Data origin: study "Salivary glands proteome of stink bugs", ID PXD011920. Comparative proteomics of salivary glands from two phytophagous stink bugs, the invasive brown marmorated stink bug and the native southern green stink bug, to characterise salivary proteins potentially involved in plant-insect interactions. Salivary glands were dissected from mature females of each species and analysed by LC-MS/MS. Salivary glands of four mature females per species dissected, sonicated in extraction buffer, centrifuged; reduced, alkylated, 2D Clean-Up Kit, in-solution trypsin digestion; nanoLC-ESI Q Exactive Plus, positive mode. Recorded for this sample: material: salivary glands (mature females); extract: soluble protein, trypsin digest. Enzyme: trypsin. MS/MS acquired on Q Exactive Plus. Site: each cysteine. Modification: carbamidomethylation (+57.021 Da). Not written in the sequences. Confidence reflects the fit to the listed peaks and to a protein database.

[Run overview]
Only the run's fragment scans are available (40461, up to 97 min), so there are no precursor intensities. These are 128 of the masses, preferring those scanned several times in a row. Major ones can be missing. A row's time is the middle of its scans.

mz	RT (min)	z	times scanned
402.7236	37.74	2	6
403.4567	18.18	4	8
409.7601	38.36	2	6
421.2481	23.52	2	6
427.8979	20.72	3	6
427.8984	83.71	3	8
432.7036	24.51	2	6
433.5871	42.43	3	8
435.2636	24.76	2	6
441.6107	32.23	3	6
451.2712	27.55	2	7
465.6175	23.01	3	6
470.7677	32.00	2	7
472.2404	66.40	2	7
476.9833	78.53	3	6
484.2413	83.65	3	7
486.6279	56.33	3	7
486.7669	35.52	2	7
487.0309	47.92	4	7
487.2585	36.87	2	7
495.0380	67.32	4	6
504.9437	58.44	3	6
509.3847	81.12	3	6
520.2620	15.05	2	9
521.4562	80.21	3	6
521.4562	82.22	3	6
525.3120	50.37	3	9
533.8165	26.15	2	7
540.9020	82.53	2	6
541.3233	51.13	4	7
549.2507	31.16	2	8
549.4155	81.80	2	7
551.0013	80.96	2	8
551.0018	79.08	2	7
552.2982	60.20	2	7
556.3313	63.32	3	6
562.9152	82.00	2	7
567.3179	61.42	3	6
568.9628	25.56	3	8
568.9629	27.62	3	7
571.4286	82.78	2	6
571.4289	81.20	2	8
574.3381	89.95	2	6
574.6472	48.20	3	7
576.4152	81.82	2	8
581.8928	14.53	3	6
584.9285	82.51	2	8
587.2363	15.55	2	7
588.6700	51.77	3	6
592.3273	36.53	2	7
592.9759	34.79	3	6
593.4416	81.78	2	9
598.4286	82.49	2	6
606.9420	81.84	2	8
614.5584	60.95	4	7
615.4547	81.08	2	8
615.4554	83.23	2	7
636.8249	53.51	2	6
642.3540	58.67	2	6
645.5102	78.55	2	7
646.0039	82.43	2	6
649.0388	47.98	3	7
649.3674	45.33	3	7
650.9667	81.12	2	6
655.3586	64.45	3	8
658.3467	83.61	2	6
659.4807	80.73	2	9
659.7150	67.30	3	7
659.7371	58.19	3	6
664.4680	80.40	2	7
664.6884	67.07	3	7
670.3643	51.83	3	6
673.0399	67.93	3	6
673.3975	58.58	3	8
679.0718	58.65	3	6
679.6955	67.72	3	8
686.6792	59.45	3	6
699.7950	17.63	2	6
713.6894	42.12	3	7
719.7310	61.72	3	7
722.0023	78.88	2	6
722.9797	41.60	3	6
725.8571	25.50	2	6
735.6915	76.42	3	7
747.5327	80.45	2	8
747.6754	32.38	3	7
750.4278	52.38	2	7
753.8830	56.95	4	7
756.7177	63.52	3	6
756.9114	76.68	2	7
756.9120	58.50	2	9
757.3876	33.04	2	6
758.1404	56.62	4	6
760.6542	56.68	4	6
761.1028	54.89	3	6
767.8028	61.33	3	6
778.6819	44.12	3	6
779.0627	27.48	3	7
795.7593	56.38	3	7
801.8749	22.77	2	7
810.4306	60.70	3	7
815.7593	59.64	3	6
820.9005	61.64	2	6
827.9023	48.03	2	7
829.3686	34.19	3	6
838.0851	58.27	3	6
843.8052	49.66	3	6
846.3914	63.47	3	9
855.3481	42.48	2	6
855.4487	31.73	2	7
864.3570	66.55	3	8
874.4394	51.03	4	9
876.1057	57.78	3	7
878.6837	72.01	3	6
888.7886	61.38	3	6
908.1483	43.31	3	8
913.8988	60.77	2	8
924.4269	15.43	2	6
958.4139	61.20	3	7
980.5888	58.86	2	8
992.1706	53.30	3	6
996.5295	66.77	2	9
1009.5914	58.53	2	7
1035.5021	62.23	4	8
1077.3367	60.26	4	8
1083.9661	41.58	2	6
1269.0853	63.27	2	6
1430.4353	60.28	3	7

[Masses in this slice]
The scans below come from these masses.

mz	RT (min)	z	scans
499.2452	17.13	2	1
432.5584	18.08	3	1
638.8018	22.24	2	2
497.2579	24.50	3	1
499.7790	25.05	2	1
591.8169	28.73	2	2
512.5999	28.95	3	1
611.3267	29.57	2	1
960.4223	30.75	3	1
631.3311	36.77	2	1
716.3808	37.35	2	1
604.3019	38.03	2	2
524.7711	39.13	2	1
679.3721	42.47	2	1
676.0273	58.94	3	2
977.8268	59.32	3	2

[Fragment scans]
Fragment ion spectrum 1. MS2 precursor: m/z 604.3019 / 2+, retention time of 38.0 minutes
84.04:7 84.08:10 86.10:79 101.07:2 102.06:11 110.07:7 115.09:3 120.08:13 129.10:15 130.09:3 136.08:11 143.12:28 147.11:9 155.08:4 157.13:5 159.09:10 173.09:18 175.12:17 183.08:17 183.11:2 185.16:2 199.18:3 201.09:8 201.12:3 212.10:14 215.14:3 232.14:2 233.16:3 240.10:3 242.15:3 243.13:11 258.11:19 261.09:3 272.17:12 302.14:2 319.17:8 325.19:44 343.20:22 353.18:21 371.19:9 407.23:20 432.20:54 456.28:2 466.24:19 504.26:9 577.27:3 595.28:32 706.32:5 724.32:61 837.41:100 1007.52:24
Candidate sequences:
* EAGILEEFSGR (prob. 99%)
Assigned peaks:
175.12  y1
232.14  y2
319.17  y3
466.24  y4
595.28  y5
724.32  y6
837.41  y7
1007.52  y9
504.26  y9(2+)
201.09  b2
258.11  b3
371.19  b4
302.14  y3-NH3
577.27  y5-H2O
706.32  y6-H2O
183.08  b2-H2O
240.10  b3-H2O
353.18  b4-H2O
102.06  a1
173.09  a2
343.20  a4
215.14  LE-CO internal
242.15  AGI internal
243.13  LE internal
84.04  imm. E-H2O
86.10  imm. L/I
120.08  imm. F

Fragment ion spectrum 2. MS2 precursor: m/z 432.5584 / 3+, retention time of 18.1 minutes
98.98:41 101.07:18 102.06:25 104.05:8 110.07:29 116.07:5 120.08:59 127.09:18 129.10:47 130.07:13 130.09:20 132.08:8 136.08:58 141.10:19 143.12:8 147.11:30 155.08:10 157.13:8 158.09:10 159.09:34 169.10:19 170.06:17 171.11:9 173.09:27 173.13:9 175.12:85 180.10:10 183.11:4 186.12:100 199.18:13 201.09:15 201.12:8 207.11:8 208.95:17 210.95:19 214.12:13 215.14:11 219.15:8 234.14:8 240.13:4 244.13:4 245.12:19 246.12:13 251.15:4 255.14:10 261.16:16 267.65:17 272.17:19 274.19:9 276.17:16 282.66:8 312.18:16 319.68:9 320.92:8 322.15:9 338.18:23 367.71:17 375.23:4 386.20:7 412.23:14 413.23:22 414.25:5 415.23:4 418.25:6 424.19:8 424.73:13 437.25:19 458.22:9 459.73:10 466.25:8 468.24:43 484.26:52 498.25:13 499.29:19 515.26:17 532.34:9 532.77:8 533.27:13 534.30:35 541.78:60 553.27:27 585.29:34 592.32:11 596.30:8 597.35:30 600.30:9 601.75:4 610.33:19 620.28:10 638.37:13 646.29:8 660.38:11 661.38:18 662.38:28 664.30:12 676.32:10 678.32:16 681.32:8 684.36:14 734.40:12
Candidate sequences:
* NVFSNHLATHR (prob. 99%)
Assigned peaks:
175.12  y1
312.18  y2
413.23  y3
207.11  y3(2+)
484.26  y4
597.35  y5
734.40  y6
367.71  y6(2+)
424.73  y7(2+)
468.24  y8(2+)
541.78  y9(2+)
214.12  b2
158.09  y1-NH3
466.25  y4-H2O
459.73  y8-NH3(2+)
532.77  y9-H2O(2+)
533.27  y9-NH3(2+)
186.12  a2
110.07  imm. H
120.08  imm. F

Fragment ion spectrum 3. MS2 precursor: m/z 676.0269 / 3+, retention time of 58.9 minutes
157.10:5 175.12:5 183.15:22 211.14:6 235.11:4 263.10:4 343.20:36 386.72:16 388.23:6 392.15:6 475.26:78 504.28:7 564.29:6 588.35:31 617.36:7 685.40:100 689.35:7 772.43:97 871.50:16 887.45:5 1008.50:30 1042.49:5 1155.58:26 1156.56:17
Candidate sequences:
* IKFDIFEDFVSPISAAAR (prob. 99%)
Assigned peaks:
175.12  y1
388.23  y4
475.26  y5
588.35  y6
685.40  y7
343.20  y7(2+)
772.43  y8
386.72  y8(2+)
871.50  y9
504.28  b4
617.36  b5
1008.50  b8
1155.58  b9
183.15  PI-CO internal
211.14  PI internal
235.11  FD-CO internal
263.10  FD internal
392.15  FED internal

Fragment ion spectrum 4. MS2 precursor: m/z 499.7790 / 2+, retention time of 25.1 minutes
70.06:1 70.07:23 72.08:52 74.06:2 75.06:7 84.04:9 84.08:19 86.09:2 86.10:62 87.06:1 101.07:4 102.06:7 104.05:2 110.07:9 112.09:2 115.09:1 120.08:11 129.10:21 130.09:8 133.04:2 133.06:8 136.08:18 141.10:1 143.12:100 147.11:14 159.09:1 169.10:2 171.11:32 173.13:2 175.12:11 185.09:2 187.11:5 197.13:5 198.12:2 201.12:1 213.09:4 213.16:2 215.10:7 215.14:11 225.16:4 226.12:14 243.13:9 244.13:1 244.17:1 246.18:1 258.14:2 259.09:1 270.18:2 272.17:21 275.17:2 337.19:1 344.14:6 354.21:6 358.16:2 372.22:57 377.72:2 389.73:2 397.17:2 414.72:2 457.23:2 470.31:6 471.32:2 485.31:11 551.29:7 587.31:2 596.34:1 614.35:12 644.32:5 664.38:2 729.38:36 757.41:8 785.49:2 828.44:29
Candidate sequences:
* GIVDELPQK (prob. 99%)
Assigned peaks:
147.11  y1
275.17  y2
372.22  y3
485.31  y4
614.35  y5
729.38  y6
828.44  y7
414.72  y7(2+)
171.11  b2
270.18  b3
129.10  y1-H2O
130.09  y1-NH3
258.14  y2-NH3
354.21  y3-H2O
596.34  y5-H2O
143.12  a2
187.11  VD-CO internal
198.12  PQ-CO internal
213.16  IV internal
215.10  VD internal
215.14  EL-CO internal
226.12  PQ internal
243.13  EL internal
344.14  VDE internal
358.16  DEL internal
457.23  IVDE internal
70.07  imm. P
72.08  imm. V
84.04  imm. E-H2O
84.08  imm. K-NH3
86.10  imm. L/I
101.07  imm. Q
102.06  imm. E

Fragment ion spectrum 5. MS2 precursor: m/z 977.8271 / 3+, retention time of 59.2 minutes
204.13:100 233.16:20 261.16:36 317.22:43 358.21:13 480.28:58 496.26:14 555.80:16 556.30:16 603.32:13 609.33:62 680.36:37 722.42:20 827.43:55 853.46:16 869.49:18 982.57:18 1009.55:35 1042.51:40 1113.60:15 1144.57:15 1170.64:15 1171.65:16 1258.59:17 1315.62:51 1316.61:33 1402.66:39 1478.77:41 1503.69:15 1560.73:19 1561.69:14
Candidate sequences:
* IFPLGNNIIMGVTGTSGDTSQFAEYIGK picked at isotope +1 (prob. 99%)
Assigned peaks:
204.13  y2
317.22  y3
480.28  y4
609.33  y5
680.36  y6
827.43  y7
1042.51  y9
1258.59  y11
1315.62  y12
1402.66  y13
1503.69  y14
1560.73  y15
261.16  b2
358.21  b3
869.49  b8
982.57  b9
1113.60  b10
1170.64  b11
233.16  a2
1171.65  b11 isotope

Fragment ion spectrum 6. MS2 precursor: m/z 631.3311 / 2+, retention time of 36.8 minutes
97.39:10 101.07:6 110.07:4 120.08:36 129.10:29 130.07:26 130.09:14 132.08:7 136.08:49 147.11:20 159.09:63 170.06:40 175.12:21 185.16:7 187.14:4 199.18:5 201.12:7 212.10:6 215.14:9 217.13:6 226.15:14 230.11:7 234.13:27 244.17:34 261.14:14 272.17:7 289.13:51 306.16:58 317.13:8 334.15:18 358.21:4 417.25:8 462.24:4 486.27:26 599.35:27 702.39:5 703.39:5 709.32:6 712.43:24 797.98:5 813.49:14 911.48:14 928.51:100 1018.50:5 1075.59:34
Candidate sequences:
* WFN[+0.9840]TIINQPK (prob. 98%)
Assigned peaks:
147.11  y1
244.17  y2
486.27  y4
599.35  y5
712.43  y6
813.49  y7
928.51  y8
1075.59  y9
334.15  b2
1018.50  b8
129.10  y1-H2O
130.09  y1-NH3
226.15  y2-H2O
911.48  y8-NH3
306.16  a2
187.14  TI-CO internal
215.14  TI internal
101.07  imm. Q
120.08  imm. F
159.09  imm. W

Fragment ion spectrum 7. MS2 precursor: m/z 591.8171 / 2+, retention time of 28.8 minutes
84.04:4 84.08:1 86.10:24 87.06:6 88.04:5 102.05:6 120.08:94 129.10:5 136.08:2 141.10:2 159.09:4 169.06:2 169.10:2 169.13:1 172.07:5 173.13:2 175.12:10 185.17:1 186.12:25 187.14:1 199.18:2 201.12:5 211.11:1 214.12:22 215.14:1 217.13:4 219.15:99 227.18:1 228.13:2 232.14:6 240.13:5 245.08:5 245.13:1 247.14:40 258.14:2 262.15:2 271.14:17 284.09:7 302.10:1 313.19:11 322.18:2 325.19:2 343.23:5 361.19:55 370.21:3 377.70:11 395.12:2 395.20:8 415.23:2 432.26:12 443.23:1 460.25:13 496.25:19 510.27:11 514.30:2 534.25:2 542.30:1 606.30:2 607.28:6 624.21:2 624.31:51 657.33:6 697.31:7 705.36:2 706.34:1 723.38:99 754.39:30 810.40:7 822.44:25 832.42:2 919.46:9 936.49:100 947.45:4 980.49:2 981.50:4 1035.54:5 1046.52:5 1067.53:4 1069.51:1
Candidate sequences:
* FVNVVQTYGR (prob. 99%)
Assigned peaks:
175.12  y1
232.14  y2
395.20  y3
496.25  y4
624.31  y5
723.38  y6
822.44  y7
936.49  y8
247.14  b2
361.19  b3
460.25  b4
606.30  y5-H2O
607.28  y5-NH3
705.36  y6-H2O
706.34  y6-NH3
919.46  y8-NH3
443.23  b4-NH3
542.30  b5-NH3
219.15  a2
432.26  a4
186.12  VN-CO internal
214.12  VN internal
228.13  VQ internal
313.19  VNV internal
84.04  imm. Q-NH3
87.06  imm. N
120.08  imm. F
136.08  imm. Y
Probable second peptide in the scan: ISGLIYEETR/2 at m/z 590.81, with b2 201.12, b3 258.14, y4 534.25, y5 697.31, y6 810.40, y9 1067.53

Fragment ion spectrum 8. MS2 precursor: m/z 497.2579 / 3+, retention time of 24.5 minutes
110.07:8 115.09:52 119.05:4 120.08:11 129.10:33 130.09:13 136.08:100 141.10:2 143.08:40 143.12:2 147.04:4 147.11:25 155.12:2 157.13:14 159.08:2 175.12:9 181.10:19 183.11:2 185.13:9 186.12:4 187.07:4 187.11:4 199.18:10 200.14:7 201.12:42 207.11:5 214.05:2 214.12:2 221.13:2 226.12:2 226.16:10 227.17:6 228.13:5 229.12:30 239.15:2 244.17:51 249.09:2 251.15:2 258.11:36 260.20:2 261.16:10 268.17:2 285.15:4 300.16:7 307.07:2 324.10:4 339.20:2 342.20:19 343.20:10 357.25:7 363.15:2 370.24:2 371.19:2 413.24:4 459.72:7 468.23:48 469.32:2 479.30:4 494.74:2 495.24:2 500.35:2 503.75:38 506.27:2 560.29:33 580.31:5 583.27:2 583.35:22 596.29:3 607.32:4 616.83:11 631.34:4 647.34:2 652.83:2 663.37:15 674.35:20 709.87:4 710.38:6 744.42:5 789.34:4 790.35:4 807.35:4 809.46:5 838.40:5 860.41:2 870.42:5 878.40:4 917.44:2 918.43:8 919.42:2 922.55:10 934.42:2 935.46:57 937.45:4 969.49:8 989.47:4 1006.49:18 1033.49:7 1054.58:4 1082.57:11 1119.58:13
Candidate sequences:
* AADILAPYREENK (prob. 99%)
Assigned peaks:
147.11  y1
261.16  y2
838.40  y6
935.46  y7
468.23  y7(2+)
1006.49  y8
503.75  y8(2+)
1119.58  y9
560.29  y9(2+)
616.83  y10(2+)
674.35  y11(2+)
709.87  y12(2+)
143.08  b2
258.11  b3
371.19  b4
129.10  y1-H2O
130.09  y1-NH3
918.43  y7-NH3
459.72  y7-NH3(2+)
989.47  y8-NH3
494.74  y8-H2O(2+)
495.24  y8-NH3(2+)
115.09  a2
343.20  a4
157.13  LA-CO internal
159.08  AD-CO internal
185.13  LA internal
187.07  AD internal
199.18  IL-CO internal
201.12  DI-CO internal
227.17  IL internal
229.12  DI internal
300.16  ADI internal
342.20  DIL internal
413.24  ADIL internal
136.08  imm. Y

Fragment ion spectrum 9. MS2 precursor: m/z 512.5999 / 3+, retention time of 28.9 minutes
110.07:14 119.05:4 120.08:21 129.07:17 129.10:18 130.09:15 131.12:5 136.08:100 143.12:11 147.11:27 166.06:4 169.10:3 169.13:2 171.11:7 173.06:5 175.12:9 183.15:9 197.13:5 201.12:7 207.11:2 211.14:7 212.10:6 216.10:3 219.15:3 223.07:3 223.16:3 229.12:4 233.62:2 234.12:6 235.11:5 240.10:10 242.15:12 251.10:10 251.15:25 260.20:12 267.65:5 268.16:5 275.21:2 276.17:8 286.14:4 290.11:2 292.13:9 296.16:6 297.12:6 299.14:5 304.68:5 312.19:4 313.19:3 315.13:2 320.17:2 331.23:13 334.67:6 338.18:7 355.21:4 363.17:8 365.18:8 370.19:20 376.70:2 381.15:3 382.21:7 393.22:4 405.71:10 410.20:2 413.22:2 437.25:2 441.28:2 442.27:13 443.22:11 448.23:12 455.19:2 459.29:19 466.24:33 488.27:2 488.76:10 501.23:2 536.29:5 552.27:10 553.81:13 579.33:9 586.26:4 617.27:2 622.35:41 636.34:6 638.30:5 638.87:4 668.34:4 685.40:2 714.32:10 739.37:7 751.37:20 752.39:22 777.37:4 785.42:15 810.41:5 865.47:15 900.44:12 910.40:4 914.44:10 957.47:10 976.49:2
Candidate sequences:
* LHSQLGDYYQAIK (prob. 99%)
Assigned peaks:
147.11  y1
260.20  y2
331.23  y3
459.29  y4
622.35  y5
785.42  y6
393.22  y6(2+)
900.44  y7
957.47  y8
251.15  b2
338.18  b3
466.24  b4
233.62  b4(2+)
579.33  b5
636.34  b6
751.37  b7
914.44  b8
129.10  y1-H2O
130.09  y1-NH3
441.28  y4-H2O
442.27  y4-NH3
320.17  b3-H2O
448.23  b4-H2O
223.16  a2
143.12  LG-CO internal
171.11  LG internal
173.06  GD internal
216.10  SQ internal
242.15  QL internal
286.14  LGD internal
292.13  YQ internal
313.19  QAI internal
455.19  YYQ internal
110.07  imm. H
136.08  imm. Y

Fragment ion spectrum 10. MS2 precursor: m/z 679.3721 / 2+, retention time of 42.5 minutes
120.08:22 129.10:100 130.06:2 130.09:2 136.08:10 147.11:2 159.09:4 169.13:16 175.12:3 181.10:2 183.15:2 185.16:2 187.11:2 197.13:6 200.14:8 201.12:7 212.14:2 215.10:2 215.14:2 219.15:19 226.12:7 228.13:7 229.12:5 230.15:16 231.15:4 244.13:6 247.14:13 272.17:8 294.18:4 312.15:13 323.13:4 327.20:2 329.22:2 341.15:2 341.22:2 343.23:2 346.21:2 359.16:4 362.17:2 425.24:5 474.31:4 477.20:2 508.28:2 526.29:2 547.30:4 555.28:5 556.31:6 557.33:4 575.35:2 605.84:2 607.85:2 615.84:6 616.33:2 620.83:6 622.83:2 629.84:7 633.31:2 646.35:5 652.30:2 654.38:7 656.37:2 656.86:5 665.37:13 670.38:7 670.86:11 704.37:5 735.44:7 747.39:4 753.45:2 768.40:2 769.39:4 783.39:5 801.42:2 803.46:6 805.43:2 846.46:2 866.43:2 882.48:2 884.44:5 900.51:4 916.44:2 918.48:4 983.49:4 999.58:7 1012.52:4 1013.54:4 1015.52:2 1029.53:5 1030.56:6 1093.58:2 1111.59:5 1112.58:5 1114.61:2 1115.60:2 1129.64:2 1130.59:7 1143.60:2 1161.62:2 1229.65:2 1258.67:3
Candidate sequences: no reliable match

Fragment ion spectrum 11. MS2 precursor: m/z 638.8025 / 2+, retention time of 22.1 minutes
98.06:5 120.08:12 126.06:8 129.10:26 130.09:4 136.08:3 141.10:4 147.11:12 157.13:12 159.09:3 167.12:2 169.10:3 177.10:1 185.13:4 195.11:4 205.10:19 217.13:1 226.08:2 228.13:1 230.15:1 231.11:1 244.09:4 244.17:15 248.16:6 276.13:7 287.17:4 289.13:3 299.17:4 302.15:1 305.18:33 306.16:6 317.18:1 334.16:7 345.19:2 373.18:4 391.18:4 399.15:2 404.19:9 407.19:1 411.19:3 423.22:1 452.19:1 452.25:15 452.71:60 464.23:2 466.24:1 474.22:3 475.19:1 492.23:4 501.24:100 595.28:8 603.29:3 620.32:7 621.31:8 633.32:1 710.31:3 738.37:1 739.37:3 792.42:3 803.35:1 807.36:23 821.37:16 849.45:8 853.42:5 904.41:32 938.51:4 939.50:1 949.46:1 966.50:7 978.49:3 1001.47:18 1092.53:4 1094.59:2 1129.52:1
Candidate sequences:
* FGAPPPDEAYGR (prob. 99%)
Assigned peaks:
466.24  y4
595.28  y5
710.31  y6
807.36  y7
404.19  y7(2+)
904.41  y8
452.71  y8(2+)
1001.47  y9
501.24  y9(2+)
1129.52  y11
205.10  b2
276.13  b3
373.18  b4
492.23  y9-H2O(2+)
177.10  a2
345.19  a4
141.10  AP-CO internal
167.12  PP-CO internal
169.10  AP internal
195.11  PP internal
407.19  PPPD internal
120.08  imm. F
136.08  imm. Y

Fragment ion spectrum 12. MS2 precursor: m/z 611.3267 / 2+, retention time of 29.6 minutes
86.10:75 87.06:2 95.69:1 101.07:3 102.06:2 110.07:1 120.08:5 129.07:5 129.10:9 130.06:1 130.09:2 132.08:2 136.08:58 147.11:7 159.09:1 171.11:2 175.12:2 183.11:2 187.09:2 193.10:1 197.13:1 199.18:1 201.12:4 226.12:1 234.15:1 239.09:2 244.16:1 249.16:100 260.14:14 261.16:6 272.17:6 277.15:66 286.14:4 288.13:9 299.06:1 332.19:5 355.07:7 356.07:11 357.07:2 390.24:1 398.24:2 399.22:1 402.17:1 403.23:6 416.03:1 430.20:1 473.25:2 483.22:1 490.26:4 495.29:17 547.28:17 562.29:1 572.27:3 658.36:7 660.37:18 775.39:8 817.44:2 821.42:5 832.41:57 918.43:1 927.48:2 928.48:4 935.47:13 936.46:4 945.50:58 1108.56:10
Candidate sequences:
* IYIGDLGSAANK (prob. 99%)
Assigned peaks:
147.11  y1
261.16  y2
332.19  y3
403.23  y4
490.26  y5
547.28  y6
660.37  y7
775.39  y8
832.41  y9
945.50  y10
1108.56  y11
277.15  b2
390.24  b3
562.29  b5
129.10  y1-H2O
130.09  y1-NH3
927.48  y10-H2O
928.48  y10-NH3
249.16  a2
171.11  IG internal
286.14  IGD internal
399.22  IGDL internal
86.10  imm. L/I
87.06  imm. N
136.08  imm. Y

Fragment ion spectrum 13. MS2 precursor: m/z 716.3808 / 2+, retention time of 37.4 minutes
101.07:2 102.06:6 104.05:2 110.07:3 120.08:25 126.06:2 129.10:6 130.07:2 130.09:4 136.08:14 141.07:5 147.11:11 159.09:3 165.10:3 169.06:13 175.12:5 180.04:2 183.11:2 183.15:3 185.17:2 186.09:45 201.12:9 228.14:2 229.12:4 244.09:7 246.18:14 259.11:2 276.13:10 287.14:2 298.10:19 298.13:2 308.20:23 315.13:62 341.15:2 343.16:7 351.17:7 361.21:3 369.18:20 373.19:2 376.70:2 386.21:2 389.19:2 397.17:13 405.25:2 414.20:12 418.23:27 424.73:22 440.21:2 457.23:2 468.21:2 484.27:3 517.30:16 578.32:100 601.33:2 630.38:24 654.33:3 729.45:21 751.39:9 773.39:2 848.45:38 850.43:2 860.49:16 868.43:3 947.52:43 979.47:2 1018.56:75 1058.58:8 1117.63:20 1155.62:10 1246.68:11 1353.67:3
Candidate sequences:
* ANEVASMVLVGDVK (prob. 99%)
Assigned peaks:
147.11  y1
246.18  y2
361.21  y3
418.23  y4
517.30  y5
630.38  y6
729.45  y7
860.49  y8
947.52  y9
1018.56  y10
1117.63  y11
1246.68  y12
186.09  b2
315.13  b3
414.20  b4
129.10  y1-H2O
130.09  y1-NH3
169.06  b2-NH3
298.10  b3-NH3
397.17  b4-NH3
468.21  b5-NH3
287.14  a3
386.21  a4
201.12  EV-CO internal
229.12  EV internal
244.09  NE internal
343.16  NEV internal
389.19  VASM internal
102.06  imm. E
104.05  imm. M

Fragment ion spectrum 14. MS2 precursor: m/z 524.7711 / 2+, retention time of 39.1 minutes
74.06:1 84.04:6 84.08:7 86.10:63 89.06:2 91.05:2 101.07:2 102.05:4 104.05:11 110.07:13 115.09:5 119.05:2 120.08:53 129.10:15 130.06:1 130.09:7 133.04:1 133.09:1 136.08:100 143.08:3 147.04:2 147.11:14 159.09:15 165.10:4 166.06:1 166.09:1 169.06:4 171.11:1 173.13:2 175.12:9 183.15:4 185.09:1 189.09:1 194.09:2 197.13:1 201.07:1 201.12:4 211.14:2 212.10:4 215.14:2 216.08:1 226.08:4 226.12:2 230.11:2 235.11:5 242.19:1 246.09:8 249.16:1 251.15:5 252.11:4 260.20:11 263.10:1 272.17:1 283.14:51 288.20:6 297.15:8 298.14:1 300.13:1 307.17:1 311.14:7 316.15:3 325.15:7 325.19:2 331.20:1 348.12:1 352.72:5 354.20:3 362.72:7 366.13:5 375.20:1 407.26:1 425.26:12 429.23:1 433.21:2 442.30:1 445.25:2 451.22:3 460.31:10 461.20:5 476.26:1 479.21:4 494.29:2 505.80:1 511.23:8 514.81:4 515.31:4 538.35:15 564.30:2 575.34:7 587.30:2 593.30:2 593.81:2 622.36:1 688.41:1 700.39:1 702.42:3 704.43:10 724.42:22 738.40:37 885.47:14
Candidate sequences:
* YFYDSLIK (prob. 99%)
Assigned peaks:
147.11  y1
260.20  y2
460.31  y4
575.34  y5
738.40  y6
885.47  y7
311.14  b2
129.10  y1-H2O
130.09  y1-NH3
242.19  y2-H2O
442.30  y4-H2O
283.14  a2
173.13  SL-CO internal
201.12  SL internal
298.14  DSL-H2O internal
316.15  DSL internal
348.12  YDS-H2O internal
366.13  YDS internal
479.21  YDSL internal
84.08  imm. K-NH3
86.10  imm. L/I
120.08  imm. F
136.08  imm. Y

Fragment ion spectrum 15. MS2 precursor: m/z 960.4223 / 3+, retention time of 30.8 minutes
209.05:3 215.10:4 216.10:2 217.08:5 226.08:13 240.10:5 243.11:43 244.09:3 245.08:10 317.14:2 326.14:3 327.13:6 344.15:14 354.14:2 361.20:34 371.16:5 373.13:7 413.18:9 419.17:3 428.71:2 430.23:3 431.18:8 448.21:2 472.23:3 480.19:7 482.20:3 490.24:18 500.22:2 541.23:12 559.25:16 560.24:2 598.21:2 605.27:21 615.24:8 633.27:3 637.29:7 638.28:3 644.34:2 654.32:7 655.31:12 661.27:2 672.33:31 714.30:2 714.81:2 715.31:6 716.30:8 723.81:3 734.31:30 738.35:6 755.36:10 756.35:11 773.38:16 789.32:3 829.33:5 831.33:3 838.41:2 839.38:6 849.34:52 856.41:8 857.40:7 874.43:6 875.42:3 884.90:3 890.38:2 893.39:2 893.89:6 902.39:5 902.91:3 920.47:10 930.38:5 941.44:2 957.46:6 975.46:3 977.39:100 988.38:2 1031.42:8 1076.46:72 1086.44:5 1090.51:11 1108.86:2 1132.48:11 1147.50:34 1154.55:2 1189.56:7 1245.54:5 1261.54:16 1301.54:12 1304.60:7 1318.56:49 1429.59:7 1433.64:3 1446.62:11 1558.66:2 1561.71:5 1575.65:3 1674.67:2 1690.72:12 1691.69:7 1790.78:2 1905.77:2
Candidate sequences:
* NQTSQLTTTDVDEQGNAVQDEDEWR (prob. 99%)
Assigned peaks:
361.20  y2
490.24  y3
605.27  y4
734.31  y5
849.34  y6
977.39  y7
1076.46  y8
1147.50  y9
1261.54  y10
1318.56  y11
1446.62  y12
723.81  y12(2+)
1575.65  y13
243.11  b2
344.15  b3
559.25  b5
672.33  b6
773.38  b7
874.43  b8
1189.56  b11
1304.60  b12
1433.64  b13
1561.71  b14
472.23  y3-H2O
716.30  y5-H2O
831.33  y6-H2O
480.19  y7-H2O(2+)
1301.54  y11-NH3
1429.59  y12-NH3
714.81  y12-H2O(2+)
715.31  y12-NH3(2+)
226.08  b2-NH3
326.14  b3-H2O
327.13  b3-NH3
413.18  b4-H2O
541.23  b5-H2O
654.32  b6-H2O
655.31  b6-NH3
755.36  b7-H2O
756.35  b7-NH3
856.41  b8-H2O
857.40  b8-NH3
957.46  b9-H2O
644.34  a6
216.10  SQ internal
217.08  TD internal
244.09  QD internal
245.08  DE internal
317.14  QTS internal
371.16  QGNA internal
373.13  DEQ internal
419.17  TTTD internal
430.23  TSQL internal
431.18  TDVD internal

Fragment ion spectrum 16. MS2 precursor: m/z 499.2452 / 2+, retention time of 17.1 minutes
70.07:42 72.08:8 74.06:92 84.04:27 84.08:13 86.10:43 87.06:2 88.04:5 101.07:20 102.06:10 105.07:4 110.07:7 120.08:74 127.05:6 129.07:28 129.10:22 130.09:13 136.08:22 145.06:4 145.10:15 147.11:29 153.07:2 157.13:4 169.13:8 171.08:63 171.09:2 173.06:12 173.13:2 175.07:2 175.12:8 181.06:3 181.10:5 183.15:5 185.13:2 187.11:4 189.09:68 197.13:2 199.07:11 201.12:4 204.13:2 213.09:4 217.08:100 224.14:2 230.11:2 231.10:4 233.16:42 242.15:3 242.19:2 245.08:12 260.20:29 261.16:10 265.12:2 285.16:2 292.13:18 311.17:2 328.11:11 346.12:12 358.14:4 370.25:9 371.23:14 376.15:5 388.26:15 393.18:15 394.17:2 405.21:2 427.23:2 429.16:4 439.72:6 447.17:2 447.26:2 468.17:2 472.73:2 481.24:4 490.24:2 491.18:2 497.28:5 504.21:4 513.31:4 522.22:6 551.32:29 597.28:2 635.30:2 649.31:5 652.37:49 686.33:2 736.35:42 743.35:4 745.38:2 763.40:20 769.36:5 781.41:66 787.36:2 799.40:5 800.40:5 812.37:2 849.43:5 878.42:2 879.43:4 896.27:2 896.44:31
Candidate sequences:
* TDETYQLK (prob. 99%)
Assigned peaks:
147.11  y1
260.20  y2
388.26  y3
551.32  y4
652.37  y5
781.41  y6
896.44  y7
217.08  b2
346.12  b3
447.17  b4
129.10  y1-H2O
130.09  y1-NH3
242.19  y2-H2O
370.25  y3-H2O
371.23  y3-NH3
763.40  y6-H2O
878.42  y7-H2O
439.72  y7-H2O(2+)
199.07  b2-H2O
328.11  b3-H2O
429.16  b4-H2O
74.06  a1
189.09  a2
490.24  prec-H2O(2+)
213.09  ET-H2O internal
231.10  ET internal
242.15  QL internal
245.08  DE internal
265.12  TY internal
292.13  YQ internal
393.18  TYQ internal
405.21  YQL internal
522.22  ETYQ internal
84.04  imm. E-H2O
84.08  imm. K-NH3
86.10  imm. L/I
88.04  imm. D
101.07  imm. Q
102.06  imm. E
136.08  imm. Y

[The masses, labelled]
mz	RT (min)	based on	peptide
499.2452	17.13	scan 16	TDETYQLK
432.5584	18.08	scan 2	NVFSNHLATHR
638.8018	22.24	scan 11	FGAPPPDEAYGR
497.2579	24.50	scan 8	AADILAPYREENK
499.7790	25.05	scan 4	GIVDELPQK
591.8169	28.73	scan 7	FVNVVQTYGR
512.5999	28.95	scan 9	LHSQLGDYYQAIK
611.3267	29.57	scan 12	IYIGDLGSAANK
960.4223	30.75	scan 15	NQTSQLTTTDVDEQGNAVQDEDEWR
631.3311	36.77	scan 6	WFN[+0.9840]TIINQPK
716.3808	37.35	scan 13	ANEVASMVLVGDVK
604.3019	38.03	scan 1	EAGILEEFSGR
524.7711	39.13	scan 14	YFYDSLIK
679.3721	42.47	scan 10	not assigned
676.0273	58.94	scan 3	IKFDIFEDFVSPISAAAR
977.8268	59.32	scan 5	IFPLGNNIIMGVTGTSGDTSQFAEYIGK picked at isotope +1